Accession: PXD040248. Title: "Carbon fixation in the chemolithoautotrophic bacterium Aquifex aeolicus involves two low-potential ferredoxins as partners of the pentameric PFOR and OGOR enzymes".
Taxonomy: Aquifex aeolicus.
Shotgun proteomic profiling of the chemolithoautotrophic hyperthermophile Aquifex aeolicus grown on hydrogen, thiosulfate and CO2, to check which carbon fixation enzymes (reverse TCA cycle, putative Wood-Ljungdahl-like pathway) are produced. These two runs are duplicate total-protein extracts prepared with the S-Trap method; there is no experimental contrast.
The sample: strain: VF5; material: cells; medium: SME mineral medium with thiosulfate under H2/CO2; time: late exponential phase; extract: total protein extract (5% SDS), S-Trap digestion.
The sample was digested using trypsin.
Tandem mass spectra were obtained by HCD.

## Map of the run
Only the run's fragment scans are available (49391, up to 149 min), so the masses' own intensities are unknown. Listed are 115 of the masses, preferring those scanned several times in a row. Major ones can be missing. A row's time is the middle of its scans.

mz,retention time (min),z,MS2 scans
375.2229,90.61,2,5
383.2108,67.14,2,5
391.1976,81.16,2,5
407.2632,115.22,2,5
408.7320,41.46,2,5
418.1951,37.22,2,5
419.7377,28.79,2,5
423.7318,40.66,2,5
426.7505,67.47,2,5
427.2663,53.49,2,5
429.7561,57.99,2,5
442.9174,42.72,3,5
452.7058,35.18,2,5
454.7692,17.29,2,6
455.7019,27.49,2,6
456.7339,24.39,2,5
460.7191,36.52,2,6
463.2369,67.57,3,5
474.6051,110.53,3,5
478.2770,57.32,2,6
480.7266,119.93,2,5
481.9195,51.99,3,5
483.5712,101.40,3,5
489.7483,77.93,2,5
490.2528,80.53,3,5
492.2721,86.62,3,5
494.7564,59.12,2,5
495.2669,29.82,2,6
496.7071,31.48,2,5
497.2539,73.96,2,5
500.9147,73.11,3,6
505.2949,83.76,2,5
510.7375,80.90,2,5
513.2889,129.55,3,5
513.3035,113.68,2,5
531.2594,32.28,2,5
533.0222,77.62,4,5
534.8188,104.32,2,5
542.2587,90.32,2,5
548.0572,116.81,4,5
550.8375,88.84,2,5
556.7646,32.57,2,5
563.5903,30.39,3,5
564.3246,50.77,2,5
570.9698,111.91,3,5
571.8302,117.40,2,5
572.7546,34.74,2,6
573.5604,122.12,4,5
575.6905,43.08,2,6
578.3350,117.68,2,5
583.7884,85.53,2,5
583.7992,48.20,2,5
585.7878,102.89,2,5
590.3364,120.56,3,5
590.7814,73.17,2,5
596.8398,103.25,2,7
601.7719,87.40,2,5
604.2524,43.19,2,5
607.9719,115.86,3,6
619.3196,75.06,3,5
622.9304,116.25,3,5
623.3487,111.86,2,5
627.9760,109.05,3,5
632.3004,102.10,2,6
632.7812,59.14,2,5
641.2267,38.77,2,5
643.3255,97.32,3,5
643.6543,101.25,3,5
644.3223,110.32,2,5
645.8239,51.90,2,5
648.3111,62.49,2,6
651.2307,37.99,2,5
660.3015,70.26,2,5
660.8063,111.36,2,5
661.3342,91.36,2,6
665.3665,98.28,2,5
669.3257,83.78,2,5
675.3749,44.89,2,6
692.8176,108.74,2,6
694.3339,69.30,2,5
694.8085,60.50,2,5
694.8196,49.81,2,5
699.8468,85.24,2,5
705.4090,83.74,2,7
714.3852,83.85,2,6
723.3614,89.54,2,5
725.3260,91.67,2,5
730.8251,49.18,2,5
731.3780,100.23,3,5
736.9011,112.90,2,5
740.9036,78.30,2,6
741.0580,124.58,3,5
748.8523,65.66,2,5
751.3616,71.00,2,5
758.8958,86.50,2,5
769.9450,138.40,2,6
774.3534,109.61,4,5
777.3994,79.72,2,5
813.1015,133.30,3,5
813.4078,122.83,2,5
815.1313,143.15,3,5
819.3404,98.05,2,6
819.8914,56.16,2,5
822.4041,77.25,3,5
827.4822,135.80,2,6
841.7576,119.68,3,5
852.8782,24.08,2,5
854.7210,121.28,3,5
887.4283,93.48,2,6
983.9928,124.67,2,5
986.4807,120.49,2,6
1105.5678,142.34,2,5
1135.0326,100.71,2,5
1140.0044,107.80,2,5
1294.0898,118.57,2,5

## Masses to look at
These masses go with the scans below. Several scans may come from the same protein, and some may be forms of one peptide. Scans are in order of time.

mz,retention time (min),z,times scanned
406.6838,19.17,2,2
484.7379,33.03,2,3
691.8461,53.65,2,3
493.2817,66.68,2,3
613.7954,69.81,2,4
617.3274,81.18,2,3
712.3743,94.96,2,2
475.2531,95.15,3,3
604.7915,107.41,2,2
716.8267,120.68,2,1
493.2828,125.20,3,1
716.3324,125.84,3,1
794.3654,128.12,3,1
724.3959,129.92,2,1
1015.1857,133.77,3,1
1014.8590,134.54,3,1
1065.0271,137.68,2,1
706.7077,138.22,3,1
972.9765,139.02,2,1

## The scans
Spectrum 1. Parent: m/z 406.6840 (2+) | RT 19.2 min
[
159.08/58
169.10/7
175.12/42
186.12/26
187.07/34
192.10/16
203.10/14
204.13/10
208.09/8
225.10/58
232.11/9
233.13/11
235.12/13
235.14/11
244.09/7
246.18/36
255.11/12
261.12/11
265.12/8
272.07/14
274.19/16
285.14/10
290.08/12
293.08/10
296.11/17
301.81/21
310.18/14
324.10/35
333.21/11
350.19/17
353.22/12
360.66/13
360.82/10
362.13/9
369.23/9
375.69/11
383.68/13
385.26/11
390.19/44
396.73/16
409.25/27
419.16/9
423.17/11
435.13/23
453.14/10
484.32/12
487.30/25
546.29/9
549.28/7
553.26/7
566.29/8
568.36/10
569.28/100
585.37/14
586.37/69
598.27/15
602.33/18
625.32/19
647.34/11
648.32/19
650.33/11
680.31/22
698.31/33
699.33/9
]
Sequence: GGEC[Carbamidomethyl]YVK [45%]
Peak identities:
246.18 → y2+
409.25 → y3+
569.28 → y4+
285.14 → y4++
698.31 → y5+
244.09 → b3+
680.31 → y5-H2O+

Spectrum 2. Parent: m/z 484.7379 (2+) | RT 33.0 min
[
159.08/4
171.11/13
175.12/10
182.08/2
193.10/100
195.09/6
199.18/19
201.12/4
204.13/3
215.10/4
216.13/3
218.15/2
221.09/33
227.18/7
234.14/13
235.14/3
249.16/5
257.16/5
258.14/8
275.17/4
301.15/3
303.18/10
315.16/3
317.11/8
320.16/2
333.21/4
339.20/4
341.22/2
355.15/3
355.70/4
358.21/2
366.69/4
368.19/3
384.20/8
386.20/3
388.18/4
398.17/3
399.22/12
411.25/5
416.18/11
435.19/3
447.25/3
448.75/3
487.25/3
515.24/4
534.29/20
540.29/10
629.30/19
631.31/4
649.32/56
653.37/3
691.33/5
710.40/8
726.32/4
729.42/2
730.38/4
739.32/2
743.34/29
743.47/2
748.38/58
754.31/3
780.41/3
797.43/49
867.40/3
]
Sequence: GYVDSNVSK [99%]
Peak identities:
234.14 → y2+
333.21 → y3+
447.25 → y4+
534.29 → y5+
649.32 → y6+
748.38 → y7+
221.09 → b2+
320.16 → b3+
435.19 → b4+
216.13 → y2-H2O+
631.31 → y6-H2O+
730.38 → y7-H2O+
193.10 → a2+
215.10 → int(VD)
301.15 → int(SNV)
317.11 → int(DSN)
388.18 → int(SNVS)
416.18 → int(VDSN)

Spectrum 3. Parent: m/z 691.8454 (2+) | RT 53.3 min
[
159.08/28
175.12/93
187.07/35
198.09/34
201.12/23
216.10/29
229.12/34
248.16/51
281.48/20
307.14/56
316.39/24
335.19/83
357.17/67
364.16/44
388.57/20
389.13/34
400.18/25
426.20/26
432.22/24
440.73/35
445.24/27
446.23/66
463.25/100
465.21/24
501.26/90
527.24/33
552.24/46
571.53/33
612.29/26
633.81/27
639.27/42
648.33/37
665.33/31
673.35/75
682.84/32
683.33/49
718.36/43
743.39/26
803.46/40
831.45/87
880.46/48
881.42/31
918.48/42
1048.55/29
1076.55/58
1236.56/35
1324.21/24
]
Sequence: RGGNYGLLSTGC[Carbamidomethyl]K [99%]
Peak identities:
307.14 → y2+
364.16 → y3+
465.21 → y4+
552.24 → y5+
665.33 → y6+
718.36 → b7+
831.45 → b8+
918.48 → b9+
1076.55 → b11+
1236.56 → b12+
501.26 → b10-H2O++
1048.55 → a11+
682.84 → precursor-H2O++
683.33 → precursor-NH3++

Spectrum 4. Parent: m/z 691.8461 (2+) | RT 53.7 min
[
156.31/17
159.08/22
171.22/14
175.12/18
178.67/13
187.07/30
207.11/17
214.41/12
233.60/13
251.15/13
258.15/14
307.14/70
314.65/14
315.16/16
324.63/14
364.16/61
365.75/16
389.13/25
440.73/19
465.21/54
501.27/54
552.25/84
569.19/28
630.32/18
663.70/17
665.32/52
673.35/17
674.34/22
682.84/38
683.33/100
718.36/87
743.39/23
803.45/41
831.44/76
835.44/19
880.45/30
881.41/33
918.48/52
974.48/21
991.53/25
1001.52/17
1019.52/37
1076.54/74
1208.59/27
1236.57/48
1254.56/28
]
The same precursor as scan 3 and at about the same time. The peaks in common include that scan's b9+, b11+, b12+, y2+, y3+, y4+, y5+ and y6+.
Sequence: RGGNYGLLSTGC[Carbamidomethyl]K [99%]
Peak identities:
307.14 → y2+
364.16 → y3+
465.21 → y4+
552.25 → y5+
665.32 → y6+
835.44 → y8+
718.36 → b7+
831.44 → b8+
918.48 → b9+
1019.52 → b10+
1076.54 → b11+
1236.57 → b12+
1208.59 → y12-H2O+
1001.52 → b10-H2O+
501.27 → b10-H2O++
803.45 → a8+
991.53 → a10+
682.84 → precursor-H2O++
683.33 → precursor-NH3++
159.08 → int(TG)

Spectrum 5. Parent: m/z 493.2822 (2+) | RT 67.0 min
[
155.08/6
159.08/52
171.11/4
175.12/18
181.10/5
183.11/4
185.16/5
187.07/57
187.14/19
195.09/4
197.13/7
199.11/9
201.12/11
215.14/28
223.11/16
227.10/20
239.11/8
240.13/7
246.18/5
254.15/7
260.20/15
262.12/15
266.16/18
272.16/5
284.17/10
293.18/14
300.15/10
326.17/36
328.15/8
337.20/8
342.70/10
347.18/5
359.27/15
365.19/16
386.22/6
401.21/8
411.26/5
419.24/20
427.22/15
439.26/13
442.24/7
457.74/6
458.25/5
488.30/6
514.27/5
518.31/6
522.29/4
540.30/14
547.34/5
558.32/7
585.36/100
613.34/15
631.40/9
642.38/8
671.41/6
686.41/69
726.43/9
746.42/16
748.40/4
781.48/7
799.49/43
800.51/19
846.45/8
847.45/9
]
Sequence: GEITPEVIK [99%]
Peak identities:
260.20 → y2+
359.27 → y3+
488.30 → y4+
585.36 → y5+
293.18 → y5++
686.41 → y6+
799.49 → y7+
187.07 → b2+
300.15 → b3+
401.21 → b4+
781.48 → y7-H2O+
159.08 → a2+
272.16 → a3+
171.11 → int(TP-CO)
181.10 → int(TP-H2O)
187.14 → int(IT-CO)
197.13 → int(IT-H2O)
199.11 → int(TP)
215.14 → int(IT)
227.10 → int(PE)
326.17 → int(PEV)
328.15 → int(TPE)
427.22 → int(TPEV)
439.26 → int(PEVI)

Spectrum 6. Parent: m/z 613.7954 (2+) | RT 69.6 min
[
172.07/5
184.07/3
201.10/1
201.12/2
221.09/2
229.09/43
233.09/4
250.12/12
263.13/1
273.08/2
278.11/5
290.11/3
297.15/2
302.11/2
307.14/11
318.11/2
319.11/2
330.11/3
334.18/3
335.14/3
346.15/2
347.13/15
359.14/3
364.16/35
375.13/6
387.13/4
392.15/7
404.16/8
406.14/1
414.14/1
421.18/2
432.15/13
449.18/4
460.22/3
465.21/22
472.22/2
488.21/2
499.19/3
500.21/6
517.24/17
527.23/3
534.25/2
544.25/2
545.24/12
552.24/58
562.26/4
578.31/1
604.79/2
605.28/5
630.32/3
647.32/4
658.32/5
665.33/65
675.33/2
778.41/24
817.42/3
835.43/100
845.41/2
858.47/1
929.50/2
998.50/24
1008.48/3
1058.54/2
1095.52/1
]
Relative to scan 3, this peptide measures about 156.10 Da lighter. Recurring here: that scan's y2+, y3+, y4+, y5+ and y6+. Moved by the same mass: that scan's b7+ to 562.26 (b6+ here).
Sequence: GGNYGLLSTGC[Carbamidomethyl]K [99%]
Peak identities:
307.14 → y2+
364.16 → y3+
465.21 → y4+
552.24 → y5+
665.33 → y6+
778.41 → y7+
835.43 → y8+
998.50 → y9+
229.09 → b3+
392.15 → b4+
449.18 → b5+
562.26 → b6+
290.11 → y2-NH3+
346.15 → y3-H2O+
347.13 → y3-NH3+
647.32 → y6-H2O+
817.42 → y8-H2O+
1095.52 → y10-NH3+
375.13 → b4-NH3+
432.15 → b5-NH3+
544.25 → b6-H2O+
545.24 → b6-NH3+
658.32 → b7-NH3+
845.41 → b9-H2O+
201.10 → a3+
421.18 → a5+
604.79 → precursor-H2O++
605.28 → precursor-NH3++
172.07 → int(GN)
201.12 → int(LS)
221.09 → int(YG)
250.12 → int(NY-CO)
278.11 → int(NY)
319.11 → int(TGC[Carbamidomethyl])
334.18 → int(YGL)
335.14 → int(GNY)
406.14 → int(STGC[Carbamidomethyl])

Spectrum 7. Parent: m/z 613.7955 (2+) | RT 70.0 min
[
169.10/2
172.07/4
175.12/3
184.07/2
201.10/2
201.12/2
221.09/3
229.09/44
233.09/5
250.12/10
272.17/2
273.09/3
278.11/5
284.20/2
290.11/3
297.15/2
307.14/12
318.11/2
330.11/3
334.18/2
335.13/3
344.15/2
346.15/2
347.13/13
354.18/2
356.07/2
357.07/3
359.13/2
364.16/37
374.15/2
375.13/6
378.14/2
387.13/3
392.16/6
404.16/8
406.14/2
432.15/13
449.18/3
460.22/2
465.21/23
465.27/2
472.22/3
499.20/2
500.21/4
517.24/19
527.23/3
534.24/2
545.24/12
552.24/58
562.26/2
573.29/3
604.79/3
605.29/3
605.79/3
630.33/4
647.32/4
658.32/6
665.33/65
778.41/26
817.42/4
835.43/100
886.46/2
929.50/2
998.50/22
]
Same precursor as scan 6 and at about the same time. Shared peaks include scan 6's y2+, y3+, y4+, y5+, y6+, y7+, y8+ and y9+.
Sequence: GGNYGLLSTGC[Carbamidomethyl]K [99%]
Peak identities:
307.14 → y2+
364.16 → y3+
465.21 → y4+
552.24 → y5+
665.33 → y6+
778.41 → y7+
835.43 → y8+
998.50 → y9+
229.09 → b3+
392.16 → b4+
449.18 → b5+
562.26 → b6+
290.11 → y2-NH3+
346.15 → y3-H2O+
347.13 → y3-NH3+
647.32 → y6-H2O+
817.42 → y8-H2O+
374.15 → b4-H2O+
375.13 → b4-NH3+
432.15 → b5-NH3+
545.24 → b6-NH3+
658.32 → b7-NH3+
201.10 → a3+
604.79 → precursor-H2O++
605.29 → precursor-NH3++
172.07 → int(GN)
201.12 → int(LS)
221.09 → int(YG)
250.12 → int(NY-CO)
278.11 → int(NY)
284.20 → int(GLL)
334.18 → int(YGL)
335.13 → int(GNY)
406.14 → int(STGC[Carbamidomethyl])
605.79 → precursor-NH3++ iso1

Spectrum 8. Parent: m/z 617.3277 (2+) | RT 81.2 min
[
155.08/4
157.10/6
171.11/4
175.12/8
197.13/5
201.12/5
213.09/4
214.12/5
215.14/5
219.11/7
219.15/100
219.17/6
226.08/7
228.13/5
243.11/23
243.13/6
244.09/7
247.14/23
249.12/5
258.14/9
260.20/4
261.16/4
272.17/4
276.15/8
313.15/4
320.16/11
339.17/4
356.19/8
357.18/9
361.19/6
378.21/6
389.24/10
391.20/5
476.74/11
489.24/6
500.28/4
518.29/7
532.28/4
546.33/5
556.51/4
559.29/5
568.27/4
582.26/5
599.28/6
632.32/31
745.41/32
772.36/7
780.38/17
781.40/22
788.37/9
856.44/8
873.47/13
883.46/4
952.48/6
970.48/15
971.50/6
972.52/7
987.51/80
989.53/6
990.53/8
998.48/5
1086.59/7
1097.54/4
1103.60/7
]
Sequence: FVNQINELEK [99%]
Peak identities:
276.15 → y2+
389.24 → y3+
518.29 → y4+
632.32 → y5+
745.41 → y6+
873.47 → y7+
987.51 → y8+
1086.59 → y9+
247.14 → b2+
361.19 → b3+
489.24 → b4+
258.14 → y2-H2O+
500.28 → y4-H2O+
856.44 → y7-NH3+
970.48 → y8-NH3+
219.15 → a2+
214.12 → int(VN)
215.14 → int(EL-CO)
226.08 → int(NE-H2O)
228.13 → int(IN)
243.11 → int(NQ)
243.13 → int(EL)
244.09 → int(NE)
356.19 → int(NQI)
357.18 → int(INE)

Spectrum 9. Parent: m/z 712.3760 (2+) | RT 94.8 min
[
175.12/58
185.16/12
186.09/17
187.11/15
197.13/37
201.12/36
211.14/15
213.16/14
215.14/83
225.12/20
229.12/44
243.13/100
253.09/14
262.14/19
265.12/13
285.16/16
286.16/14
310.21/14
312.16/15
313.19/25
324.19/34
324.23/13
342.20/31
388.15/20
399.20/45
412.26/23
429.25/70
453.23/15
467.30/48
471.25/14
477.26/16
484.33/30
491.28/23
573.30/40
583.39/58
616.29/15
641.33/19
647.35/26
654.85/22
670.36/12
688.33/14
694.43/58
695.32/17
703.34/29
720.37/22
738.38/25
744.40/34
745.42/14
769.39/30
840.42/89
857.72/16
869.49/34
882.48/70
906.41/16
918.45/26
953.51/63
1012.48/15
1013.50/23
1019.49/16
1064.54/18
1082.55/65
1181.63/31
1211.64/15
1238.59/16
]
Sequence: ELVELAQELHDK [99%]
Peak identities:
262.14 → y2+
399.20 → y3+
641.33 → y5+
769.39 → y6+
840.42 → y7+
953.51 → y8+
477.26 → y8++
1082.55 → y9+
1181.63 → y10+
243.13 → b2+
342.20 → b3+
471.25 → b4+
1064.54 → y9-H2O+
225.12 → b2-H2O+
324.19 → b3-H2O+
453.23 → b4-H2O+
573.30 → b10-NH3++
215.14 → a2+
313.19 → int(LAQ)

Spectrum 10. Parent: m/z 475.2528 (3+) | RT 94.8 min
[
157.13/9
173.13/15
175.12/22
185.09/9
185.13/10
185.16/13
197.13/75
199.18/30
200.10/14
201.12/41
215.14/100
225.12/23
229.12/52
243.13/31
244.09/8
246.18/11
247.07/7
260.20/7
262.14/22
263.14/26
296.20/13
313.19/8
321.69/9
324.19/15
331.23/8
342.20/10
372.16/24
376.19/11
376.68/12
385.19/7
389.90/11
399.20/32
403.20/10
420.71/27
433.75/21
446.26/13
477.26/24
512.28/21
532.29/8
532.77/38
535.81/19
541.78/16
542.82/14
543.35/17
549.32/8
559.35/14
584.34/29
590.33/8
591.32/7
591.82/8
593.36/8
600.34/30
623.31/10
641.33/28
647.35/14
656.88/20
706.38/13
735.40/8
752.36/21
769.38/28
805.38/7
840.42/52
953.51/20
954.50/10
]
The same neutral mass as scan 9, at another charge and at about the same time. The peaks in common include scan 9's b3+, y2+, y3+, y5+, y6+, y7+, y8+ and y8++.
Sequence: ELVELAQELHDK [99%]
Peak identities:
262.14 → y2+
399.20 → y3+
200.10 → y3++
512.28 → y4+
641.33 → y5+
769.38 → y6+
385.19 → y6++
840.42 → y7+
420.71 → y7++
953.51 → y8+
477.26 → y8++
541.78 → y9++
243.13 → b2+
342.20 → b3+
584.34 → b5+
623.31 → y5-H2O+
752.36 → y6-NH3+
376.19 → y6-H2O++
376.68 → y6-NH3++
532.77 → y9-H2O++
225.12 → b2-H2O+
324.19 → b3-H2O+
215.14 → a2+
157.13 → int(LA-CO)
185.13 → int(LA)
201.12 → int(VE-CO)
229.12 → int(VE)
313.19 → int(LAQ)

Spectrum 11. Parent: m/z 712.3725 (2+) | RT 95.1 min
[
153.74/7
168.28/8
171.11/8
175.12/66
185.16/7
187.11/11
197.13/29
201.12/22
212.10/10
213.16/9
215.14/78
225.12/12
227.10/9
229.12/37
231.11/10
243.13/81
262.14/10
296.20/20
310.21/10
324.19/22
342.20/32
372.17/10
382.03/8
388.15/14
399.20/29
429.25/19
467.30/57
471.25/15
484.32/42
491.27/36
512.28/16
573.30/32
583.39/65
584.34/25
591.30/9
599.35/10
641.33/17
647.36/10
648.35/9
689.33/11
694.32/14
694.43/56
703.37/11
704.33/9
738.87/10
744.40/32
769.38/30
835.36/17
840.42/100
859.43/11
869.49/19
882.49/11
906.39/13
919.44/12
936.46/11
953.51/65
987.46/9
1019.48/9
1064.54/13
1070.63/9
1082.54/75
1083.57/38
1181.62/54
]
The same neutral mass as scan 10, in a different charge state and at about the same time. The peaks in common include that scan's b3+, y2+, y3+, y4+, y5+, y6+, y7+ and y8+.
Sequence: ELVELAQELHDK [99%]
Peak identities:
262.14 → y2+
399.20 → y3+
512.28 → y4+
641.33 → y5+
769.38 → y6+
840.42 → y7+
953.51 → y8+
1082.54 → y9+
1181.62 → y10+
591.30 → y10++
243.13 → b2+
342.20 → b3+
471.25 → b4+
1064.54 → y9-H2O+
225.12 → b2-H2O+
324.19 → b3-H2O+
573.30 → b10-NH3++
215.14 → a2+
703.37 → precursor-H2O++
185.16 → int(LV-CO)
201.12 → int(VE-CO)
213.16 → int(LV)
229.12 → int(VE)

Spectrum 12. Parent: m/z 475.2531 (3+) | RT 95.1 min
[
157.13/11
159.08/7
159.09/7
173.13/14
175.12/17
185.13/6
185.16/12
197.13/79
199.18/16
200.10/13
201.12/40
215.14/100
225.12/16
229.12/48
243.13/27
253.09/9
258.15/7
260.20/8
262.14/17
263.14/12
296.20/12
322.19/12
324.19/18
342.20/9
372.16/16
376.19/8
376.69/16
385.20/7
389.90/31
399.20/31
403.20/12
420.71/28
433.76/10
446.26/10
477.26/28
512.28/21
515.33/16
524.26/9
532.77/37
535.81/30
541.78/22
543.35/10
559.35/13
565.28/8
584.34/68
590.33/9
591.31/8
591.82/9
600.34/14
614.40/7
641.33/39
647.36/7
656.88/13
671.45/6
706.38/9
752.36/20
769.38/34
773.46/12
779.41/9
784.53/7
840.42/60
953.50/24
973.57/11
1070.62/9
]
Same neutral mass as scan 9, at another charge and at about the same time. Shared peaks include scan 9's b3+, y2+, y3+, y5+, y6+, y7+, y8+ and y8++.
Sequence: ELVELAQELHDK [99%]
Peak identities:
262.14 → y2+
399.20 → y3+
200.10 → y3++
512.28 → y4+
641.33 → y5+
769.38 → y6+
385.20 → y6++
840.42 → y7+
420.71 → y7++
953.50 → y8+
477.26 → y8++
541.78 → y9++
591.31 → y10++
243.13 → b2+
342.20 → b3+
752.36 → y6-NH3+
376.19 → y6-H2O++
376.69 → y6-NH3++
532.77 → y9-H2O++
225.12 → b2-H2O+
324.19 → b3-H2O+
215.14 → a2+
157.13 → int(LA-CO)
185.13 → int(LA)
201.12 → int(VE-CO)
229.12 → int(VE)
253.09 → int(HD)
591.82 → y10++ iso1

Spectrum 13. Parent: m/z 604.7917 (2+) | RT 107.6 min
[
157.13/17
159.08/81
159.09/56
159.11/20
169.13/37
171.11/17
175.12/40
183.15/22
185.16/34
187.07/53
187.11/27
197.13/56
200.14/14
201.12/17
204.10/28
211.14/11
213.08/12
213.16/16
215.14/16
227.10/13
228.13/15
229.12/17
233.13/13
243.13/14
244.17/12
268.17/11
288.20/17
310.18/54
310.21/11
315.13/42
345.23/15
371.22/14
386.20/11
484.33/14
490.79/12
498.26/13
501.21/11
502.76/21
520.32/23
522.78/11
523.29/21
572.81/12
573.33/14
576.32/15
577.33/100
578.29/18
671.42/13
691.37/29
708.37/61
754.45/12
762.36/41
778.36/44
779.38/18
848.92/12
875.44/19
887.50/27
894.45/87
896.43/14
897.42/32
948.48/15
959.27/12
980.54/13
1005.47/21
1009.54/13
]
Sequence: DAQWMGPIYK [99%]
Peak identities:
310.18 → y2+
520.32 → y4+
577.33 → y5+
708.37 → y6+
894.45 → y7+
187.07 → b2+
315.13 → b3+
501.21 → b4+
159.08 → a2+
268.17 → int(GPI)
159.09 → immonium W

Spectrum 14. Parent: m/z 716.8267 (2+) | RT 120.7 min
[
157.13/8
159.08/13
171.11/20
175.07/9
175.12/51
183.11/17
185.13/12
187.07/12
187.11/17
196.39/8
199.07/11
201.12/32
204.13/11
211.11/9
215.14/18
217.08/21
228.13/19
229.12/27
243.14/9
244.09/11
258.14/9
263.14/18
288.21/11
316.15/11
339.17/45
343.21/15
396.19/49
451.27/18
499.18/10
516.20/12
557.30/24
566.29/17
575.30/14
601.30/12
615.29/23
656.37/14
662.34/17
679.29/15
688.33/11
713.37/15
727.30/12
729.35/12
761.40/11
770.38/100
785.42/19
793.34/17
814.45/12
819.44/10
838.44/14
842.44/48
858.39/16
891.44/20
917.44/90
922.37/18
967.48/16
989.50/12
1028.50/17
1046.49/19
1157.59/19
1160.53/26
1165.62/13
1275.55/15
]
Sequence: GTNNEFGFDYLR [99%]
Peak identities:
175.12 → y1+
288.21 → y2+
451.27 → y3+
566.29 → y4+
713.37 → y5+
770.38 → y6+
917.44 → y7+
1046.49 → y8+
1160.53 → y9+
688.33 → y11++
159.08 → b2+
516.20 → b5+
1028.50 → y8-H2O+
499.18 → b5-NH3+

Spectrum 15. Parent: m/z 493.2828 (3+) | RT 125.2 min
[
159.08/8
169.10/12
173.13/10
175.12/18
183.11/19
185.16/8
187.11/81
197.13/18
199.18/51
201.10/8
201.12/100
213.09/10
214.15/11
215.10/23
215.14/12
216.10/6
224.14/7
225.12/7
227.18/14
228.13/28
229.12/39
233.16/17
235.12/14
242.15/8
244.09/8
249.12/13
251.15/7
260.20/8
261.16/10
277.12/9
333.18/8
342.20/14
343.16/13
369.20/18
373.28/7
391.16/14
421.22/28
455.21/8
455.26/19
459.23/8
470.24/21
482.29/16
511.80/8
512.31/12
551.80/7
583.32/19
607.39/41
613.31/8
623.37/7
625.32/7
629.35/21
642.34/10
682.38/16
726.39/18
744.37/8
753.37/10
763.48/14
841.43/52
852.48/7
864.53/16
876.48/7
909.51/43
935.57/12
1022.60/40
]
Sequence: DVQLIGGLVLHEGK [99%]
Peak identities:
333.18 → y3+
470.24 → y4+
583.32 → y5+
682.38 → y6+
909.51 → y9+
455.26 → y9++
1022.60 → y10+
511.80 → y10++
215.10 → b2+
343.16 → b3+
623.37 → y12-H2O++
629.35 → b12-NH3++
187.11 → a2+
228.13 → int(IGG)

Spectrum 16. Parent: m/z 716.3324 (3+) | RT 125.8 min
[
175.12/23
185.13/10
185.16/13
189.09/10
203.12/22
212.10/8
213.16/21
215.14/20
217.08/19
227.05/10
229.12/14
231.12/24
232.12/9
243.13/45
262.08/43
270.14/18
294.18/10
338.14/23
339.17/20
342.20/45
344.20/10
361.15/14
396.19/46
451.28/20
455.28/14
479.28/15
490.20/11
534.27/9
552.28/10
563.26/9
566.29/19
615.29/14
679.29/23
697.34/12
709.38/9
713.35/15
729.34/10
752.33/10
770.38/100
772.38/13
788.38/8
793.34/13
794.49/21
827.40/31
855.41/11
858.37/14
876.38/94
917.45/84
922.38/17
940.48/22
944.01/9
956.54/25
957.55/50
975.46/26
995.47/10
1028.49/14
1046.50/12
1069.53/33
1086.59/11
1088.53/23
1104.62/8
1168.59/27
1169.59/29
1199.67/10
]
Compared with scan 14, this peptide measures about 714.34 Da heavier. Shared peaks include that scan's y1+, y4+, y5+, y6+, y7+ and y8+.
Sequence: EAHITYGTNNEFGFDYLR [90%]
Peak identities:
175.12 → y1+
566.29 → y4+
713.35 → y5+
770.38 → y6+
917.45 → y7+
1046.50 → y8+
338.14 → b3+
552.28 → b5+
1028.49 → y8-H2O+
534.27 → b5-H2O+
697.34 → b6-H2O+
855.41 → b8-H2O+

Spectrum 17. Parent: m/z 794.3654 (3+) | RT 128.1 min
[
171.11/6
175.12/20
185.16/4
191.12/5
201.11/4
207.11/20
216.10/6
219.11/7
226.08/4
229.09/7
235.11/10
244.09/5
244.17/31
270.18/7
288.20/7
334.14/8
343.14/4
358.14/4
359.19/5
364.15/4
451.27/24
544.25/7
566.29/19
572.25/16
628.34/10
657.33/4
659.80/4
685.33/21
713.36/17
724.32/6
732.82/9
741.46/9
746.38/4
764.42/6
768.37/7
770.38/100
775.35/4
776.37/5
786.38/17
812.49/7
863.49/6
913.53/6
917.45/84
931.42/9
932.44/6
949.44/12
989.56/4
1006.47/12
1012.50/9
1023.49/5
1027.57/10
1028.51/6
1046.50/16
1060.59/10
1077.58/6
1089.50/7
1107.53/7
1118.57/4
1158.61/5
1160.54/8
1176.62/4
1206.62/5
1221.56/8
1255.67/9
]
Against scan 16, the neutral mass is about 234.10 Da heavier. Shared peaks include that scan's y1+, y4+, y5+, y6+, y7+ and y8+. Shifted by that mass: that scan's b3+ to 572.25 (b5+ here), b5+ to 786.38 (b7+ here).
Sequence: AYEAHITYGTNNEFGFDYLR [99%]
Peak identities:
175.12 → y1+
288.20 → y2+
451.27 → y3+
566.29 → y4+
713.36 → y5+
770.38 → y6+
917.45 → y7+
1046.50 → y8+
1160.54 → y9+
235.11 → b2+
364.15 → b3+
572.25 → b5+
685.33 → b6+
786.38 → b7+
949.44 → b8+
1006.47 → b9+
1107.53 → b10+
1221.56 → b11+
732.82 → b13++
768.37 → b7-H2O+
931.42 → b8-H2O+
1089.50 → b10-H2O+
724.32 → b13-NH3++
207.11 → a2+
544.25 → a5+
216.10 → int(TN)
226.08 → int(NE-H2O)
229.09 → int(NN)
244.09 → int(NE)
334.14 → int(EFG)
358.14 → int(NNE)

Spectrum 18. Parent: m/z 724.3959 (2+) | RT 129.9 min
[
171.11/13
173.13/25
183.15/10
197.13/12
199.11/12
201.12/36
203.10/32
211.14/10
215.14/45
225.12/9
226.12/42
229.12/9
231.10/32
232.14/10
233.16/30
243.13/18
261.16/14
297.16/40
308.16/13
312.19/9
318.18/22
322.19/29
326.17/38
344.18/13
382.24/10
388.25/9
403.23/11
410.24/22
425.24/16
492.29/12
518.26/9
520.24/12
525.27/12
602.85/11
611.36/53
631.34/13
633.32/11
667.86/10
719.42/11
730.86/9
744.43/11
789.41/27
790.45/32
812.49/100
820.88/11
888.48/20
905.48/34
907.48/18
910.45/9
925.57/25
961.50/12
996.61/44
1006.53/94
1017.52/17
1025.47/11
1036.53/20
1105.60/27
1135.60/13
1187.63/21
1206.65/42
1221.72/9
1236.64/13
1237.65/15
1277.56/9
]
Sequence: FLGLEVGVINSDGK [90%]
Peak identities:
520.24 → y5+
633.32 → y6+
789.41 → y8+
888.48 → y9+
1017.52 → y10+
1187.63 → y12+
261.16 → b2+
318.18 → b3+
233.16 → a2+

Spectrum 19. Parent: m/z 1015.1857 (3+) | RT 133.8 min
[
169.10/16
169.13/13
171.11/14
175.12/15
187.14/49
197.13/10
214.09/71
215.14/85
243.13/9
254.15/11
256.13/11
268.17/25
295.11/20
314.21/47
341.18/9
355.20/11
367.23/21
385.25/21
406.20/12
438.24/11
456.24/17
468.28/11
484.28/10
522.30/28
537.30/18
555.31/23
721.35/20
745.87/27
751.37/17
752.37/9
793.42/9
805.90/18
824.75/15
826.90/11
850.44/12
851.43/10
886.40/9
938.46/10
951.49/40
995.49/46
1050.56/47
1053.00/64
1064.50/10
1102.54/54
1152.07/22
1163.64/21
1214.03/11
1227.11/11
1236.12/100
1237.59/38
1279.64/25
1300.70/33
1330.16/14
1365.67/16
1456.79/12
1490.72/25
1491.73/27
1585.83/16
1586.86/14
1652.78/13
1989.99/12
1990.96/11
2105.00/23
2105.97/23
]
Sequence: TLVATSPAVVN[Deamidated]GMTDEGVHIVTVNDYLAR [98%]
Peak identities:
175.12 → y1+
522.30 → y4+
751.37 → y6+
850.44 → y7+
951.49 → y8+
1050.56 → y9+
1163.64 → y10+
1300.70 → y11+
1456.79 → y13+
1585.83 → y14+
793.42 → y14++
995.49 → y18++
2105.00 → y19+
1053.00 → y19++
1102.54 → y20++
1152.07 → y21++
1236.12 → y23++
1279.64 → y24++
1330.16 → y25++
1365.67 → y26++
215.14 → b2+
314.21 → b3+
385.25 → b4+
1227.11 → y23-H2O++
197.13 → b2-H2O+
367.23 → b4-H2O+
468.28 → b5-H2O+
555.31 → b6-H2O+
187.14 → a2+
169.10 → int(PA)
171.11 → int(VA)
256.13 → int(SPA)
268.17 → int(PAV)
355.20 → int(SPAV)

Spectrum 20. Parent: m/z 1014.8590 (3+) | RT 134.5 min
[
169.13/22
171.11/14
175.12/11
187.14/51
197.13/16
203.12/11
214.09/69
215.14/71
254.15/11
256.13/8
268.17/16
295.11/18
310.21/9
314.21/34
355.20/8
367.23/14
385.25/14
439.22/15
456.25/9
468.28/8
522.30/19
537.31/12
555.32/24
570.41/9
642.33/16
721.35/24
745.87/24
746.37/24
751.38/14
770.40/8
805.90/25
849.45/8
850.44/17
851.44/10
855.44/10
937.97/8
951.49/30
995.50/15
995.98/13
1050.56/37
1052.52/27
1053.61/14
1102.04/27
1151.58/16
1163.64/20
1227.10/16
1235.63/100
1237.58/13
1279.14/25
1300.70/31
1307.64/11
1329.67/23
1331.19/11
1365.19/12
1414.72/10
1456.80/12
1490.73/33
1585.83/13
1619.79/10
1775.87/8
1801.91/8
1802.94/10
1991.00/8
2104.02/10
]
Against scan 19, this peptide measures about 0.98 Da lighter. Shared peaks include that scan's y7+, y8+, y9+, y10+, y11+, y13+, y14+ and y18++. Moved by the same mass, divided by the ion's charge: scan 19's y19+ to 2104.02, y19++ to 1052.52, y20++ to 1102.04, y21++ to 1151.58, y23++ to 1235.63.
Sequence: TLVATSPAVVNGMTDEGVHIVTVNDYLAR [99%]
Peak identities:
175.12 → y1+
522.30 → y4+
751.38 → y6+
850.44 → y7+
951.49 → y8+
1050.56 → y9+
1163.64 → y10+
1300.70 → y11+
1456.80 → y13+
1585.83 → y14+
1801.91 → y16+
995.50 → y18++
2104.02 → y19+
1052.52 → y19++
1102.04 → y20++
1151.58 → y21++
1235.63 → y23++
1279.14 → y24++
1329.67 → y25++
1365.19 → y26++
1414.72 → y27++
215.14 → b2+
314.21 → b3+
385.25 → b4+
1053.61 → b11+
642.33 → y11-NH3++
1227.10 → y23-NH3++
197.13 → b2-H2O+
367.23 → b4-H2O+
468.28 → b5-H2O+
555.32 → b6-H2O+
187.14 → a2+
171.11 → int(VA)
256.13 → int(SPA)
268.17 → int(PAV)
355.20 → int(SPAV)
Likely co-fragmented peptide: FM[Oxidation]PVVGPFGAGHQVVSYDVLYGVEPGVC[Carbamidomethyl]EVKPGQEYK [z=4] - b2+ 295.11, y3+ 439.22, y6+ 721.35, y7+ 849.45, y13+ 1490.73, y16+ 1775.87

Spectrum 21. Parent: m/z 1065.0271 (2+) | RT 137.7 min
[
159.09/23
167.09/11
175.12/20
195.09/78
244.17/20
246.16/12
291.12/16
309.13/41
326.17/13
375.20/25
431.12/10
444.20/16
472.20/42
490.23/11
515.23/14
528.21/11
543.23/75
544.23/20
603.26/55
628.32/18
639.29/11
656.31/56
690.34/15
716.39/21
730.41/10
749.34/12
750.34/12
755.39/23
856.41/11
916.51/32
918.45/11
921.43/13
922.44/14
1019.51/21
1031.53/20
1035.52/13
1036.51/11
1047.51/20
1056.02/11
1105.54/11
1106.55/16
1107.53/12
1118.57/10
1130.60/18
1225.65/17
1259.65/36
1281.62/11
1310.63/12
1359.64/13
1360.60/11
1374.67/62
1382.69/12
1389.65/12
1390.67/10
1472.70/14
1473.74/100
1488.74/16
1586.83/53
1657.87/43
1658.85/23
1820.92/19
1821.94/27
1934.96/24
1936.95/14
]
Sequence: GHNYAIVDEVDSILIDEAR [99%]
Peak identities:
175.12 → y1+
246.16 → y2+
375.20 → y3+
490.23 → y4+
716.39 → y6+
916.51 → y8+
1031.53 → y9+
1130.60 → y10+
1259.65 → y11+
1374.67 → y12+
1473.74 → y13+
1586.83 → y14+
1657.87 → y15+
1820.92 → y16+
1934.96 → y17+
1036.51 → y18++
195.09 → b2+
309.13 → b3+
472.20 → b4+
543.23 → b5+
656.31 → b6+
755.39 → b7+
291.12 → b3-H2O+
639.29 → b6-NH3+
1936.95 → b18-H2O+
167.09 → a2+
444.20 → a4+
515.23 → a5+
628.32 → a6+
1056.02 → precursor-H2O++
1821.94 → y16+ iso1

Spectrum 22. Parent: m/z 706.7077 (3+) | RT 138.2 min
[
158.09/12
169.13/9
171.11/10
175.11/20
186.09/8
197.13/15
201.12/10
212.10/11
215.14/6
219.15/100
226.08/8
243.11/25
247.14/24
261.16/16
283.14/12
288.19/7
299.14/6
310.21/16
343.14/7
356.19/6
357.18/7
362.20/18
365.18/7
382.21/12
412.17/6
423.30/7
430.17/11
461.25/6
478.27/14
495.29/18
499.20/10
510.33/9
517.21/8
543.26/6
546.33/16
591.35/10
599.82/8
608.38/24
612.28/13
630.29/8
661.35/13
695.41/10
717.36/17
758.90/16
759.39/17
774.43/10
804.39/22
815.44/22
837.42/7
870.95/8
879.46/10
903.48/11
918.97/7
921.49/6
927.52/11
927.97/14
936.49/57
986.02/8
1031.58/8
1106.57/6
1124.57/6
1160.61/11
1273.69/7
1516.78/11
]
Compared with scan 8, this peptide measures about 884.46 Da heavier. Recurring here: scan 8's b2+. Moved by the same mass: that scan's y2+ to 1160.61 (y10+ here), y3+ to 1273.69 (y11+ here), y5+ to 1516.78 (y13+ here).
Sequence: FVNQINELEKELDALTNK [99%]
Peak identities:
261.16 → y2+
362.20 → y3+
546.33 → y5+
661.35 → y6+
774.43 → y7+
903.48 → y8+
1031.58 → y9+
1160.61 → y10+
1273.69 → y11+
1516.78 → y13+
758.90 → y13++
815.44 → y14++
879.46 → y15++
936.49 → y16++
986.02 → y17++
247.14 → b2+
870.95 → y15-NH3++
927.97 → y16-NH3++
219.15 → a2+
197.13 → int(LT-H2O)
215.14 → int(LT)
243.11 → int(NQ)
356.19 → int(NQI)
357.18 → int(INE)
759.39 → y13++ iso1

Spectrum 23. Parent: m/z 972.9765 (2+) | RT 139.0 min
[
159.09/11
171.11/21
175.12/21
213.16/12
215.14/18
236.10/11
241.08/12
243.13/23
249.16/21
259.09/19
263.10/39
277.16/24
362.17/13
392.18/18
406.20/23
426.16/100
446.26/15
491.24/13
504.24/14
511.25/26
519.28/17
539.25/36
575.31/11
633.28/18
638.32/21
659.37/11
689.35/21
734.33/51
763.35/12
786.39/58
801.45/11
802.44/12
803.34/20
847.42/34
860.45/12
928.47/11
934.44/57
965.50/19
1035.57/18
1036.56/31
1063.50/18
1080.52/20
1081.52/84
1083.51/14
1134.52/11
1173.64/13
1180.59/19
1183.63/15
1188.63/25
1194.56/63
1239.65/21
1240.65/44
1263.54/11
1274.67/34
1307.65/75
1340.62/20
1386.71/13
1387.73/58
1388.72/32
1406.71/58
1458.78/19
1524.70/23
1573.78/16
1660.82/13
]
Sequence: FDYIVINDYLNEAVEK [90%]
Peak identities:
446.26 → y4+
575.31 → y5+
689.35 → y6+
965.50 → y8+
1080.52 → y9+
1194.56 → y10+
1307.65 → y11+
1406.71 → y12+
263.10 → b2+
426.16 → b3+
539.25 → b4+
638.32 → b5+
1063.50 → y9-NH3+
1388.72 → y12-H2O+
511.25 → a4+
392.18 → int(DYI)

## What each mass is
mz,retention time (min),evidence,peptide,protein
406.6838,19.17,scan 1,GGEC[Carbamidomethyl]YVK (only a guess),"Guanylate kinase-like domain-containing protein (O66571), if the peptide is right"
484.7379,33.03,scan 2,GYVDSNVSK,Guanylate kinase-like domain-containing protein (O66571)
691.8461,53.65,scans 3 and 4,RGGNYGLLSTGC[Carbamidomethyl]K,hpf
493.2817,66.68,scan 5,GEITPEVIK,secA
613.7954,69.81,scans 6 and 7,GGNYGLLSTGC[Carbamidomethyl]K,hpf
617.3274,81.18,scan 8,FVNQINELEK,secA
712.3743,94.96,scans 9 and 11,ELVELAQELHDK,secA
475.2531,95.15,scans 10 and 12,ELVELAQELHDK,secA
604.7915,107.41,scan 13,DAQWMGPIYK,secA
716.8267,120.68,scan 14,GTNNEFGFDYLR,secA
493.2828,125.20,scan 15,DVQLIGGLVLHEGK,secA
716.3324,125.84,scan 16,EAHITYGTNNEFGFDYLR,secA
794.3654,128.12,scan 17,AYEAHITYGTNNEFGFDYLR,secA
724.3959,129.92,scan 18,FLGLEVGVINSDGK,secA
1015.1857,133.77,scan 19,TLVATSPAVVN[Deamidated]GMTDEGVHIVTVNDYLAR,secA
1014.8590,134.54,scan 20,TLVATSPAVVNGMTDEGVHIVTVNDYLAR,secA
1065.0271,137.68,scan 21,GHNYAIVDEVDSILIDEAR,secA
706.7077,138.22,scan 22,FVNQINELEKELDALTNK,secA
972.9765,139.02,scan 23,FDYIVINDYLNEAVEK,Guanylate kinase-like domain-containing protein (O66571)

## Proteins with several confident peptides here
- Scans 2 and 23: 2 peptides of Guanylate kinase-like domain-containing protein (aq_184, O66571). These scans cover residues 29-37 and 52-67 of its 109 residues. Scan 1 may belong here too.
- Scans 3, 4, 6 and 7: 2 peptides of Ribosome hibernation promoting factor (hpf, O67537). These scans cover residues 204-216 of its 218 residues.
- Scans 5, 8, 9, 10, 11, 12, 13, 14, 15, 16, 17, 18, 19, 20, 21 and 22: 12 peptides of Protein translocase subunit SecA (secA, O67718). These scans cover residues 24-53, 67-75, 94-107, 118-146, 148-171, 229-248 and 263-281 of its 984 residues.